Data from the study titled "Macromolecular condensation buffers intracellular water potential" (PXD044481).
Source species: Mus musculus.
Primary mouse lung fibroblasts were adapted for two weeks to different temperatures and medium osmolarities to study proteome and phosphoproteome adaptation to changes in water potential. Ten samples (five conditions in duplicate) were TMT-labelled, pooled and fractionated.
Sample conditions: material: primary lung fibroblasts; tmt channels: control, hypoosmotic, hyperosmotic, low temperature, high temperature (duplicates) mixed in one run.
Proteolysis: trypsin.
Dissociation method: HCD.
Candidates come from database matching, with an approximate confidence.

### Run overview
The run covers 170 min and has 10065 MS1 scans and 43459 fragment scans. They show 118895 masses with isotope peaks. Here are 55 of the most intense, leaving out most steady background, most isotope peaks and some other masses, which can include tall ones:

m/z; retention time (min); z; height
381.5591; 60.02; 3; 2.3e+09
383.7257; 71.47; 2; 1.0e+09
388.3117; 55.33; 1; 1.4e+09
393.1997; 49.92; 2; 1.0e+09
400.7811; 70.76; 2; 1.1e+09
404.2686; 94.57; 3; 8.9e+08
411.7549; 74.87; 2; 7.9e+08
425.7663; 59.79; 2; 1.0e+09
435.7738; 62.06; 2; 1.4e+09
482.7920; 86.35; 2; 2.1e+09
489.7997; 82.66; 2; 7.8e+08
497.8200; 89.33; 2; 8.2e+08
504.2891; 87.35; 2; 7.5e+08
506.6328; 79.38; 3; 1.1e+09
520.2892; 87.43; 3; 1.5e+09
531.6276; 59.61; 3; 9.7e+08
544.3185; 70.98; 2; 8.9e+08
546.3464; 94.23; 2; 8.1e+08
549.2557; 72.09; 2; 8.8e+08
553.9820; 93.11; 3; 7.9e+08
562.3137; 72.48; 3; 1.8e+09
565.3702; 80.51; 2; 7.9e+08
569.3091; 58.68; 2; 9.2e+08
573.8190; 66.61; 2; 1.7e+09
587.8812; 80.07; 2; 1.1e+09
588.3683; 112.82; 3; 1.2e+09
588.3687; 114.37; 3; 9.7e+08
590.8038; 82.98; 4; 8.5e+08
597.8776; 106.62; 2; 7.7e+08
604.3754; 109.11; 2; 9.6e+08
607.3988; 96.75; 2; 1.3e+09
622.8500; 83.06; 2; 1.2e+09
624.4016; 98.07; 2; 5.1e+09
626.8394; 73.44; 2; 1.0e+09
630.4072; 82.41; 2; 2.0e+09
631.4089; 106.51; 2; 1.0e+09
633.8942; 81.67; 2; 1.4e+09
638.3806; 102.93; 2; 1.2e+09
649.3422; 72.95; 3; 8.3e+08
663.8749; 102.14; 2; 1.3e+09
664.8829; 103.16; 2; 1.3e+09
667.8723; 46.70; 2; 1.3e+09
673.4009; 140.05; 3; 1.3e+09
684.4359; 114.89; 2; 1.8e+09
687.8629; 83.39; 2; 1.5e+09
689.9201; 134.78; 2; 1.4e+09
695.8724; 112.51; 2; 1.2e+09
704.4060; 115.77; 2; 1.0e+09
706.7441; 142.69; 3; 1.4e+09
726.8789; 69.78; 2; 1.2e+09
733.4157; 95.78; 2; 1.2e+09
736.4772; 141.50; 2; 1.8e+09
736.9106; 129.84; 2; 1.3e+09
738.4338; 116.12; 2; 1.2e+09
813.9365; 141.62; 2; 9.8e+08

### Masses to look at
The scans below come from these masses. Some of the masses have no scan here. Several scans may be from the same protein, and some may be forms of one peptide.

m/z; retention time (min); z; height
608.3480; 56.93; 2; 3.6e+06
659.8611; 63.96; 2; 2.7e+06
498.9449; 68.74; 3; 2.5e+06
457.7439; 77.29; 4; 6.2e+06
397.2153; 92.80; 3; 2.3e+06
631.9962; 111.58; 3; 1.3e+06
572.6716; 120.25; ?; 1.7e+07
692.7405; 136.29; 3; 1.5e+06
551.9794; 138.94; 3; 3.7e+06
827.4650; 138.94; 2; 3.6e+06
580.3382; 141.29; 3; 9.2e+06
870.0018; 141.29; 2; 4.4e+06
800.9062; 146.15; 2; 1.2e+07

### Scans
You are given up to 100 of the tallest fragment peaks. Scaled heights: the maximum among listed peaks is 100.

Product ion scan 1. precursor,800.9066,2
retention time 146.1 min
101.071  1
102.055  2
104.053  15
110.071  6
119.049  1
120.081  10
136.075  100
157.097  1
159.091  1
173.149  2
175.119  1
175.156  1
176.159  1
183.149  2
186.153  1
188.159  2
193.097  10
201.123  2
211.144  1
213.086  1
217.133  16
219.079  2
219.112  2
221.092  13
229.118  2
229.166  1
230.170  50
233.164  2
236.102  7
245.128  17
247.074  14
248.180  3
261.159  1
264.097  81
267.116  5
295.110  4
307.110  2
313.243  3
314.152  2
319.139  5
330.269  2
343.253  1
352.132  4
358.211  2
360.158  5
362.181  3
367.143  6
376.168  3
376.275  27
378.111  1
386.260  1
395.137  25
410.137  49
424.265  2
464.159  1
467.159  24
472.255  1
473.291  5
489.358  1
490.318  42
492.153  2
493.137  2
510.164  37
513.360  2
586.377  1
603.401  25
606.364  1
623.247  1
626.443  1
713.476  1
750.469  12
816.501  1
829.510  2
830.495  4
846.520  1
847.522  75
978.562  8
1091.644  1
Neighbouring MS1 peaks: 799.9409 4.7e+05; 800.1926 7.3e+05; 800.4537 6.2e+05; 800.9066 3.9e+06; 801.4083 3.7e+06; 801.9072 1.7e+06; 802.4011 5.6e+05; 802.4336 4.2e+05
Rank 1: no confident match

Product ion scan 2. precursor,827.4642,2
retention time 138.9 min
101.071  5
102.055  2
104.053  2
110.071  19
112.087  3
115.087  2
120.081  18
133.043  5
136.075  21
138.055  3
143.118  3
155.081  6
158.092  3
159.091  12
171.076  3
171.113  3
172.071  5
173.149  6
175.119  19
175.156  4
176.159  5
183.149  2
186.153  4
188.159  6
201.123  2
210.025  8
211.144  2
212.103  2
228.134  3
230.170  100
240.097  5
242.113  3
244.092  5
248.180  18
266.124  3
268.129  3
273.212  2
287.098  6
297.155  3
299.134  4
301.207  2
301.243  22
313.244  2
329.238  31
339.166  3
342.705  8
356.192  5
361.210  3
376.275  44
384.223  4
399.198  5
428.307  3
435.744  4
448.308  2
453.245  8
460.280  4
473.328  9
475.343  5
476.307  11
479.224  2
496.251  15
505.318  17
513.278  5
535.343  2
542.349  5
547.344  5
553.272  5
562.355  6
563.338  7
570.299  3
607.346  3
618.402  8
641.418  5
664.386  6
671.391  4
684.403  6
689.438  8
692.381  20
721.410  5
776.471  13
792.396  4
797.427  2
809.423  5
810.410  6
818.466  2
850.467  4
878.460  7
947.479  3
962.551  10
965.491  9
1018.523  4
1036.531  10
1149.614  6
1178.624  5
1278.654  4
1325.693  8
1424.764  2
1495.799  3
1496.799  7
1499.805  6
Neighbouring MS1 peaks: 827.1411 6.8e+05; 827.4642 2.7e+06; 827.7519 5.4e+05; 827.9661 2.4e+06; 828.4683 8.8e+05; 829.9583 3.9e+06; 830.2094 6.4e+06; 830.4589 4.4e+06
Rank 1: (tmt)-VFSEWSAIEK(tmt)
Match confidence: 99%
Source protein: Sorting nexin-4 (Snx4, Q91YJ2)
Interpreted peaks: 102.06 (imm E), 120.08 (imm F), 159.09 (imm W), 230.17 (intact tag), 301.24 (a1+), 329.24 (b1+), 376.28 (y1+), 448.31 (a2+), 476.31 (b2+), 505.32 (y2+), 535.34 (a3+), 563.34 (b3+), 618.40 (y3+), 664.39 (a4+), 689.44 (y4+), 692.38 (b4+), 776.47 (y5+), 818.47 (p-H2O++), 850.47 (a5+), 878.46 (b5+), 947.48 (b6-H2O+), 962.55 (y6+), 965.49 (b6+), 1018.52 (b7-H2O+), 1036.53 (b7+), 1149.61 (b8+), 1178.62 (y8+), 1278.65 (b9+), 1325.69 (y9+)

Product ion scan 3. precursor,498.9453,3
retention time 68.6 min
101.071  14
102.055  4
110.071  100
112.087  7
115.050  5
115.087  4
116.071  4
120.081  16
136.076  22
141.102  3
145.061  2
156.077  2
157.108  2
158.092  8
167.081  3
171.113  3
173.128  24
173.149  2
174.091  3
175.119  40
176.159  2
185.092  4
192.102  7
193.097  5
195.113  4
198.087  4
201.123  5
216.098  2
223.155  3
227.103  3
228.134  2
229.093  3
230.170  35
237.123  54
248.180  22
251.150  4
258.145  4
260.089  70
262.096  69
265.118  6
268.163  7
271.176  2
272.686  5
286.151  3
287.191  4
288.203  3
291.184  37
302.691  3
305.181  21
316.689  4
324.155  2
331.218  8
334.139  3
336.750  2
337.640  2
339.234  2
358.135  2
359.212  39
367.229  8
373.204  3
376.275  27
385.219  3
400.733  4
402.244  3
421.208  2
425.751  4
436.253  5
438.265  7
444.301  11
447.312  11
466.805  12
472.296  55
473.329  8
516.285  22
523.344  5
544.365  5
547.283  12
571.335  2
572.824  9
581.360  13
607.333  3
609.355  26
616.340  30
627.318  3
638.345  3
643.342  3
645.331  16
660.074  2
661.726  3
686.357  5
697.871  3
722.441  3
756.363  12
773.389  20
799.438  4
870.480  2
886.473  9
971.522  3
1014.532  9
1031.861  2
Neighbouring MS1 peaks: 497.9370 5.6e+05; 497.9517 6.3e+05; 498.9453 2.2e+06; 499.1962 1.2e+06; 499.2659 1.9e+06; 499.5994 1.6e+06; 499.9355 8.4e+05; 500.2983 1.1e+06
Rank 1: (tmt)-ELHLQENNIR
Match confidence: 99%
Source protein: Leucine-rich repeat transmembrane protein FLRT3 (Flrt3, Q8BGT1)
Interpreted peaks: 101.07 (imm Q), 102.06 (imm E), 110.07 (imm H), 112.09 (imm R-NH3), 157.11 (y1-H2O+), 158.09 (y1-NH3+), 175.12 (y1+), 230.17 (intact tag), 271.18 (y2-NH3+), 288.20 (y2+), 305.18 (b3++), 331.22 (a1+), 358.14 (internal-ENN), 359.21 (b1+), 385.22 (y3-NH3+), 402.24 (y3+), 425.75 (b5++), 444.30 (a2+), 472.30 (b2+), 516.29 (y4+), 581.36 (a3+), 609.36 (b3+), 627.32 (y5-H2O+), 645.33 (y5+), 722.44 (b4+), 756.36 (y6-NH3+), 773.39 (y6+), 886.47 (y7+)

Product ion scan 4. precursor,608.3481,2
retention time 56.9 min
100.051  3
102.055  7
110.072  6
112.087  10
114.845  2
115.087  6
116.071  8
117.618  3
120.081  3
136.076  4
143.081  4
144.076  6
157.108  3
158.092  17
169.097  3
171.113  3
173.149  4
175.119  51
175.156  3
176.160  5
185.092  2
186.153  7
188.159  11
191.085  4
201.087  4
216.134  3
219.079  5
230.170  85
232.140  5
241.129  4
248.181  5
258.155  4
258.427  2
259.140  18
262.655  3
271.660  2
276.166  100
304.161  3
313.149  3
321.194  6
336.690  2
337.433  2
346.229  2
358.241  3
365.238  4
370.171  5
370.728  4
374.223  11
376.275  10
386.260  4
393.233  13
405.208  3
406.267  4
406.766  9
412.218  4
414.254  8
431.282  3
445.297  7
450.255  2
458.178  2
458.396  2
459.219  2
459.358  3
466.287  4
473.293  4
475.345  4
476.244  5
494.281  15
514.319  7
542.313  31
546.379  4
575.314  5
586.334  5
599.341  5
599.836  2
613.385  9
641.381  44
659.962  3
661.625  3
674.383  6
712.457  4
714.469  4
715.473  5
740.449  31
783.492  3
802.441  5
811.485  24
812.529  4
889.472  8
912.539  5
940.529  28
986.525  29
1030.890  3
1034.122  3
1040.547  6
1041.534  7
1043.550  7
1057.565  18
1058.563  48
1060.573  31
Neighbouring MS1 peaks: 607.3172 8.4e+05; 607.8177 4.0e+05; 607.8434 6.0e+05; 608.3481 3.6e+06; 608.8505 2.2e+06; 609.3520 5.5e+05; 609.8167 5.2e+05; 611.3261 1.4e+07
Rank 1: unknown

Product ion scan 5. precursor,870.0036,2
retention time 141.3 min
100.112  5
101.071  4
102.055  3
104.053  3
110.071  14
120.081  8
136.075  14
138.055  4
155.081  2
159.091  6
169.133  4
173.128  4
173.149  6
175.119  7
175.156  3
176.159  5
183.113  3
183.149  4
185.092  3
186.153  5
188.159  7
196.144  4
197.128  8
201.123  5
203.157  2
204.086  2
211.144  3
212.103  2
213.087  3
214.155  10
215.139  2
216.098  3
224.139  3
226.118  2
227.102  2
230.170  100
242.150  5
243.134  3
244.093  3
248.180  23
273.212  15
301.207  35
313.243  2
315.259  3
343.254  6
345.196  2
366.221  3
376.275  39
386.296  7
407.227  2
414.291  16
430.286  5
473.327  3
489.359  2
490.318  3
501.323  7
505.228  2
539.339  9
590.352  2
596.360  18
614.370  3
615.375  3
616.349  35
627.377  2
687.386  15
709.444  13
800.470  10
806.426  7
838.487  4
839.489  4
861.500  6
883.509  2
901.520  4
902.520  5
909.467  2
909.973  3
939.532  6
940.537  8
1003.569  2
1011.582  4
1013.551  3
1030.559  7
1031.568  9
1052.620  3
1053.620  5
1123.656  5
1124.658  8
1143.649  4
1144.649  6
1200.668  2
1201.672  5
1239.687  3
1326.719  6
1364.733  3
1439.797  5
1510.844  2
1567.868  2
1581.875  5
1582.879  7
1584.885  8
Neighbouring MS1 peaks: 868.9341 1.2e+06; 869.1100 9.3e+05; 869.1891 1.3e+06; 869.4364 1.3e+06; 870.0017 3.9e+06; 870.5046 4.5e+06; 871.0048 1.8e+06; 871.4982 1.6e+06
Rank 1: (tmt)-ALSDALTELGYK(tmt)
Match confidence: 99%
Source protein: Serine hydroxymethyltransferase, cytosolic (Shmt1, P50431)
Interpreted peaks: 102.06 (imm E), 136.08 (imm Y), 230.17 (intact tag), 273.21 (a1+), 301.21 (b1+), 376.28 (y1+), 386.30 (a2+), 414.29 (b2+), 473.33 (a3+), 501.32 (b3+), 539.34 (y2+), 596.36 (y3+), 616.35 (b4+), 687.39 (b5+), 709.44 (y4+), 800.47 (b6+), 838.49 (y5+), 839.49 (y5+ 13C), 883.51 (b7-H2O+), 901.52 (b7+), 939.53 (y6+), 1030.56 (b8+), 1031.57 (b8+ 13C), 1052.62 (y7+), 1123.66 (y8+), 1143.65 (b9+), 1200.67 (b10+)

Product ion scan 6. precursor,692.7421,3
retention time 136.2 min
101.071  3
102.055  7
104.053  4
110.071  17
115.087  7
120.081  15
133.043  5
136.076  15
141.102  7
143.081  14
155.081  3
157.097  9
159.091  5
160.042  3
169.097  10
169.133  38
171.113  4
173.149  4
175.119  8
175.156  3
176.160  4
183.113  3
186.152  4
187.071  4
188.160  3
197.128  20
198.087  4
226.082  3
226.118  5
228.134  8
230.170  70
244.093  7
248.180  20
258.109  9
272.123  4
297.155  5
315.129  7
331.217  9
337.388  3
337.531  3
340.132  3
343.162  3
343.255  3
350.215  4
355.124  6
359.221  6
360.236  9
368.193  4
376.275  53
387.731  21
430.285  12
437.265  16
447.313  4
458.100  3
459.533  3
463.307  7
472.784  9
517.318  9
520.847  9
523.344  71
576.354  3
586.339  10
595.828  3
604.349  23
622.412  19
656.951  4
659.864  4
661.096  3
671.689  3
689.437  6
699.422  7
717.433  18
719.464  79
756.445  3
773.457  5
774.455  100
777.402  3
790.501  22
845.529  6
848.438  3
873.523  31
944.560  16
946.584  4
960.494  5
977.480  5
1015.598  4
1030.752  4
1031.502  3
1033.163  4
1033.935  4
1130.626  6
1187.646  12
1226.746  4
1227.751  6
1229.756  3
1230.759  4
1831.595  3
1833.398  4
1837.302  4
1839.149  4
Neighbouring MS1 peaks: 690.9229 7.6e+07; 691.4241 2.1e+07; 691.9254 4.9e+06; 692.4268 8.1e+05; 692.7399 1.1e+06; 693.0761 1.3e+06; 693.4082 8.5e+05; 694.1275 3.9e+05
Rank 1: (tmt)-TVSSLGVAADGVAPVFK(tmt)
Match confidence: 99%
Source protein: WW domain-binding protein 4 (Wbp4, Q61048)
Interpreted peaks: 115.09 (internal-AA-CO), 120.08 (imm F), 141.10 (internal-AP-CO), 143.08 (internal-AA), 157.10 (internal-GV), 169.10 (internal-AP), 169.13 (internal-PV-CO), 171.11 (internal-LG), 187.07 (internal-AD), 197.13 (internal-PV), 228.13 (internal-GVA), 230.17 (intact tag), 244.09 (internal-ADG), 258.11 (internal-AAD), 272.12 (internal-DGV), 315.13 (internal-AADG), 331.22 (b1+), 343.16 (internal-ADGV), 360.24 (y4++), 376.28 (y1+), 430.29 (b2+), 517.32 (b3+), 523.34 (y2+), 576.35 (a4+), 586.34 (b4-H2O+), 604.35 (b4+), 622.41 (y3+), 689.44 (a5+), 699.42 (b5-H2O+), 717.43 (b5+), 719.46 (y4+), 756.45 (b6-H2O+), 774.46 (b6+), 790.50 (y5+), 845.53 (a7+), 873.52 (b7+), 944.56 (b8+), 946.58 (y7+), 1015.60 (b9+), 1130.63 (b10+), 1187.65 (b11+)

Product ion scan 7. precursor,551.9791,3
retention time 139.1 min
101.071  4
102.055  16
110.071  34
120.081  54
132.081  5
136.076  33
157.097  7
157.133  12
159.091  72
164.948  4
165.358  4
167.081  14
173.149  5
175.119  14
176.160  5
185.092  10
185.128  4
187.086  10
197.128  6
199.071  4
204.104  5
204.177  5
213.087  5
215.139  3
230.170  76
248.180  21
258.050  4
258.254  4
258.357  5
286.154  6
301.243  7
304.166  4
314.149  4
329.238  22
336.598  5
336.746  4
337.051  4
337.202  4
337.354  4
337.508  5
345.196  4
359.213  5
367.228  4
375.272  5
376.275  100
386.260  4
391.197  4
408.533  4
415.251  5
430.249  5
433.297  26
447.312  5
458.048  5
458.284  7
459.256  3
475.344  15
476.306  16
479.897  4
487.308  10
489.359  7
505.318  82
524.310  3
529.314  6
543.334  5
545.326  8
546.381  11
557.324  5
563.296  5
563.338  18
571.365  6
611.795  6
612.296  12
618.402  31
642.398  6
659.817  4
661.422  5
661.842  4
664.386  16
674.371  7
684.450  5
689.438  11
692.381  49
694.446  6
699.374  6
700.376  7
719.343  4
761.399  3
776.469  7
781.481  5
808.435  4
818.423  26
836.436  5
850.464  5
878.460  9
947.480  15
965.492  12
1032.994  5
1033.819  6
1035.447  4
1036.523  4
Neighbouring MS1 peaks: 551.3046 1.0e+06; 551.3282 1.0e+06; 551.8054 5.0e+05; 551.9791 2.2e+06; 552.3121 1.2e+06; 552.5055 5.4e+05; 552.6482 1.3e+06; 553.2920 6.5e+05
The same neutral mass as scan 2, in a different charge state and at about the same time. The peaks in common include that scan's b5+, b6+, b7+, y1+, y2+, y3+, y4+ and y5+.
Rank 1: (tmt)-VFSEWSAIEK(tmt)
Match confidence: 99%
Source protein: Sorting nexin-4 (Snx4, Q91YJ2)
Interpreted peaks: 102.06 (imm E), 120.08 (imm F), 157.13 (internal-AI-CO), 159.09 (imm W), 185.13 (internal-AI), 230.17 (intact tag), 301.24 (a1+), 329.24 (b1+), 376.28 (y1+), 476.31 (b2+), 487.31 (y2-H2O+), 505.32 (y2+), 545.33 (b3-H2O+), 563.34 (b3+), 618.40 (y3+), 664.39 (a4+), 674.37 (b4-H2O+), 689.44 (y4+), 692.38 (b4+), 776.47 (y5+), 850.46 (a5+), 878.46 (b5+), 947.48 (b6-H2O+), 965.49 (b6+), 1036.52 (b7+)

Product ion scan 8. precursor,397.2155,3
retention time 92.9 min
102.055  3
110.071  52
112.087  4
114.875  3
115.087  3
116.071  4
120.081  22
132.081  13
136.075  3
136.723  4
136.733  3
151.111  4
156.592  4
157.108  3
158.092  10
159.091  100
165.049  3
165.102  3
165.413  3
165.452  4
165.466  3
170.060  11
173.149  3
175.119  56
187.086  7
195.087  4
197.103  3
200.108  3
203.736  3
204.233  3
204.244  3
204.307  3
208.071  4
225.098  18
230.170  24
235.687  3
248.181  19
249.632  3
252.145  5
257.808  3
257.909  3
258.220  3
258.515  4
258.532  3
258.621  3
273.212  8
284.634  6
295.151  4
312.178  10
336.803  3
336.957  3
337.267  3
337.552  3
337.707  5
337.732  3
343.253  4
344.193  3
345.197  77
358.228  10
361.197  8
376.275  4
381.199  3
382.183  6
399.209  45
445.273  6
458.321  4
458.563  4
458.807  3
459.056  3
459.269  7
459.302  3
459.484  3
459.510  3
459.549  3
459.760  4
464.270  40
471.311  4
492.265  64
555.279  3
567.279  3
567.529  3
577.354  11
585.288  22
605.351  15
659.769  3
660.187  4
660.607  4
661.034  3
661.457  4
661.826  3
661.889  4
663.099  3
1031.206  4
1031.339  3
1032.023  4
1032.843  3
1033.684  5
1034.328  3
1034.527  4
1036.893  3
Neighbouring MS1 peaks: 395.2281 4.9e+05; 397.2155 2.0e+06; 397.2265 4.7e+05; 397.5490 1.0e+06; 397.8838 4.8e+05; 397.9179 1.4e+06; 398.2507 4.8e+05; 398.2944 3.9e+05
Rank 1: (tmt)-DFLWSHR
Match confidence: 98%
Source protein: Phosphatidylinositol 4,5-bisphosphate 3-kinase catalytic subunit alpha isoform (Pik3ca, P42337)
Interpreted peaks: 110.07 (imm H), 112.09 (imm R-NH3), 120.08 (imm F), 156.59 (y2++), 157.11 (y1-H2O+), 158.09 (y1-NH3+), 159.09 (imm W), 175.12 (y1+), 197.10 (internal-SH-CO), 200.11 (y3++), 225.10 (internal-SH), 230.17 (intact tag), 284.63 (y4-NH3++), 295.15 (y2-NH3+), 312.18 (y2+), 345.20 (b1+), 381.20 (y3-H2O+), 382.18 (y3-NH3+), 399.21 (y3+), 464.27 (a2+), 492.27 (b2+), 567.28 (y4-H2O+), 577.35 (a3+), 585.29 (y4+), 605.35 (b3+)

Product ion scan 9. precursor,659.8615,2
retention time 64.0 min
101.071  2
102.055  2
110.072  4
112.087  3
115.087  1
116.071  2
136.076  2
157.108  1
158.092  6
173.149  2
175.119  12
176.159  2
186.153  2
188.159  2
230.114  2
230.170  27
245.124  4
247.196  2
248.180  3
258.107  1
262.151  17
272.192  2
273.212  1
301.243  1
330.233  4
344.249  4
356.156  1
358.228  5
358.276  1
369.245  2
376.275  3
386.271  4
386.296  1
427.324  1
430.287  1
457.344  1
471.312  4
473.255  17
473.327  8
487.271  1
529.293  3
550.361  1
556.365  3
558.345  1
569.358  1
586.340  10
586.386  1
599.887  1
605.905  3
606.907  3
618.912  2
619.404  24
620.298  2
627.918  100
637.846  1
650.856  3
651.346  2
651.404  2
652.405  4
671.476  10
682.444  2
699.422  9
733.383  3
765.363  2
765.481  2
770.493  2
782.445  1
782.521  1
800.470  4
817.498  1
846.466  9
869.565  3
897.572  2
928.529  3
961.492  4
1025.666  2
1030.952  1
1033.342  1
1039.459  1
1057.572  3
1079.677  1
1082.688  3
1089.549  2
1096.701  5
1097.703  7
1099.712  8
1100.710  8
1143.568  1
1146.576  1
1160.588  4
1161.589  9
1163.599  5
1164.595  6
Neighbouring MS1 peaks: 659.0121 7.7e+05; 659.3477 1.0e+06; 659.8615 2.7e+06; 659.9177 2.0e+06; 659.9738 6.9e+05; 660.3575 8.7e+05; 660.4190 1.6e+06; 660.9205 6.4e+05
Rank 1: (tmt)-QDILTQESR
Match confidence: 99%
Source protein: Nuclear receptor corepressor 1 (Ncor1, Q60974)
Interpreted peaks: 101.07 (imm Q), 102.06 (imm E), 112.09 (imm R-NH3), 157.11 (y1-H2O+), 158.09 (y1-NH3+), 175.12 (y1+), 230.17 (intact tag), 245.12 (y2-NH3+), 262.15 (y2+), 330.23 (a1+), 358.23 (b1+), 473.26 (b2+), 558.35 (a3+), 586.34 (b3+), 620.30 (y5+), 650.86 (p-H2O++), 651.35 (p-NH3++), 699.42 (b4+), 733.38 (y6+), 800.47 (b5+), 846.47 (y7+), 928.53 (b6+), 961.49 (y8+), 1057.57 (b7+)

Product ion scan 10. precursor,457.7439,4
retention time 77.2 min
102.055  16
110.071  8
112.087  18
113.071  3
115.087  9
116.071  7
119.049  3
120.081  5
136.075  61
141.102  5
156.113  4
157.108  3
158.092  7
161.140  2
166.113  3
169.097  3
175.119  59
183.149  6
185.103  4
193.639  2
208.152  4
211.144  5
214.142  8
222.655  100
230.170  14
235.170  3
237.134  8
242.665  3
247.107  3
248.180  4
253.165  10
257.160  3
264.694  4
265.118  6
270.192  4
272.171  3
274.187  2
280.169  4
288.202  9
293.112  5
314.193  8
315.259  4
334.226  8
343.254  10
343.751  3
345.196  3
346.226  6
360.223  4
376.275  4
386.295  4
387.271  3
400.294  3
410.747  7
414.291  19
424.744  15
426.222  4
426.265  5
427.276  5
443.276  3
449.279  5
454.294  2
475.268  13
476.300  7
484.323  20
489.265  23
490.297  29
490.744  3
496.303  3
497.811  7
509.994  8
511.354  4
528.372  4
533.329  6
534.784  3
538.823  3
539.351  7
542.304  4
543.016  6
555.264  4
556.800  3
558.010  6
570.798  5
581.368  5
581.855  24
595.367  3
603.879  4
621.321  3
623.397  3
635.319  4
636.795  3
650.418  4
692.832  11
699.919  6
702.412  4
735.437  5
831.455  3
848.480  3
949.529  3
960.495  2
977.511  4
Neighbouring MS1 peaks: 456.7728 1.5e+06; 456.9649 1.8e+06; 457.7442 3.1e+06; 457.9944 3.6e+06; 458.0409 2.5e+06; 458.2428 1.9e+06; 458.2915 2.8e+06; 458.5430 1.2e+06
Rank 1: (tmt)-RGIYEEYEDIRR
Match confidence: 99%
Source protein: Tyrosine-protein phosphatase non-receptor type 9 (Ptpn9, O35239)
Interpreted peaks: 102.06 (imm E), 112.09 (imm R-NH3), 136.08 (imm Y), 157.11 (y1-H2O+), 158.09 (y1-NH3+), 166.11 (y2++), 175.12 (y1+), 193.64 (b1++), 214.14 (y3-NH3++), 222.66 (y3++), 230.17 (intact tag), 265.12 (internal-YE-CO), 270.19 (internal-IR), 280.17 (y4++), 293.11 (internal-YE), 314.19 (y2-NH3+), 360.22 (b4++), 424.74 (b5++), 426.22 (y6++), 426.27 (b2-NH3+), 427.28 (y3-NH3+), 489.27 (b6++), 490.74 (y7++), 539.35 (b3-NH3+), 542.30 (y4-NH3+), 555.26 (y8++), 570.80 (b7++), 635.32 (b8++), 636.80 (y9++), 692.83 (b9++), 702.41 (b4-NH3+), 831.46 (b5-NH3+), 848.48 (b5+), 960.50 (b6-NH3+)

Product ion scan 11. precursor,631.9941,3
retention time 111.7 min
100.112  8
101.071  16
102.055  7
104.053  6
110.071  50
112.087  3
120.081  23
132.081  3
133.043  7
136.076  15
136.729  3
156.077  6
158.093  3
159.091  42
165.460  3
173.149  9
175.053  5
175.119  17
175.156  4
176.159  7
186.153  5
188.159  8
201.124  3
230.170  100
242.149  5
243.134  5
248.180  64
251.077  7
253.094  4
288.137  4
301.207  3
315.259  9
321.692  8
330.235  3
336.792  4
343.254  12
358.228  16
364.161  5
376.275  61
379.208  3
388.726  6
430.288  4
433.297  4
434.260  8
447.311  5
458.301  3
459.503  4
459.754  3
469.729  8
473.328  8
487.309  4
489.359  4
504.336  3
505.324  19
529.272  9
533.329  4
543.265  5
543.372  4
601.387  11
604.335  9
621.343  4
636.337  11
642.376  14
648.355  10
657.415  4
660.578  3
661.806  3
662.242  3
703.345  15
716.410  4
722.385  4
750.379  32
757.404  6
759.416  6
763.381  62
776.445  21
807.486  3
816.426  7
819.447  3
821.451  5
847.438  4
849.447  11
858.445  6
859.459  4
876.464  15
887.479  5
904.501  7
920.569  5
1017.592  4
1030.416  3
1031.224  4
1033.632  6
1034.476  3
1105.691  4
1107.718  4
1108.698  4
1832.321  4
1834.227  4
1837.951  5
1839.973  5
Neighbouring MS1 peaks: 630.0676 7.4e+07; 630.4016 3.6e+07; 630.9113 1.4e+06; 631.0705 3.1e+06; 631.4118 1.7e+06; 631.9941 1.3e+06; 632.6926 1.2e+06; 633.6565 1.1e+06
Rank 1: (tmt)-QFMNVWTDHEK(tmt) isolated at M+1
Match confidence: 99%
Source protein: Nuclear receptor corepressor 1 (Ncor1, Q60974)
Interpreted peaks: 101.07 (imm Q), 102.06 (imm E), 104.05 (imm M), 110.07 (imm H), 120.08 (imm F), 159.09 (imm W), 230.17 (intact tag), 321.69 (y3++), 330.24 (a1+), 358.23 (b1+), 376.28 (y1+), 379.21 (y4++), 487.31 (y2-H2O+), 636.34 (b3+), 642.38 (y3+), 722.39 (a4+), 750.38 (b4+), 757.40 (y4+), 821.45 (a5+), 849.45 (b5+), 858.45 (y5+)

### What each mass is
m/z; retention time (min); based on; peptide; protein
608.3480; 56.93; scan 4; no label; -
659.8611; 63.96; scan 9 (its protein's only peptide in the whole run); (tmt)-QDILTQESR; Ncor1 (rests on one peptide)
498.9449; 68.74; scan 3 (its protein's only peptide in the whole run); (tmt)-ELHLQENNIR; Flrt3 (rests on one peptide)
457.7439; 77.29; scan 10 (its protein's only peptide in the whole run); (tmt)-RGIYEEYEDIRR; Ptpn9 (rests on one peptide)
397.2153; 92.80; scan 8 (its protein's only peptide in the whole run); (tmt)-DFLWSHR; Pik3ca (rests on one peptide)
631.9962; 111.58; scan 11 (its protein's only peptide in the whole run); (tmt)-QFMNVWTDHEK(tmt) isolated at M+1; Ncor1 (rests on one peptide)
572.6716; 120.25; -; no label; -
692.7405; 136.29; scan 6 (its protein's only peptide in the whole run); (tmt)-TVSSLGVAADGVAPVFK(tmt); Wbp4 (rests on one peptide)
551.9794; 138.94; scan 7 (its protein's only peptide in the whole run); (tmt)-VFSEWSAIEK(tmt); Snx4 (rests on one peptide)
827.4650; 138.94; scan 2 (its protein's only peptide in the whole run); (tmt)-VFSEWSAIEK(tmt); Snx4 (rests on one peptide)
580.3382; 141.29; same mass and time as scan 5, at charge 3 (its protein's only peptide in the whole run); (tmt)-ALSDALTELGYK(tmt); Shmt1 (rests on one peptide)
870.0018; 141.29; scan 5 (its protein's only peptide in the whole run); (tmt)-ALSDALTELGYK(tmt); Shmt1 (rests on one peptide)
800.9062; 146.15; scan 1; no label; -

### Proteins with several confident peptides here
- Scans 9 and 11: 2 peptides of Nuclear receptor corepressor 1 (Ncor1, Q60974). These scans cover residues 435-445 and 1368-1376 of its 2453 residues.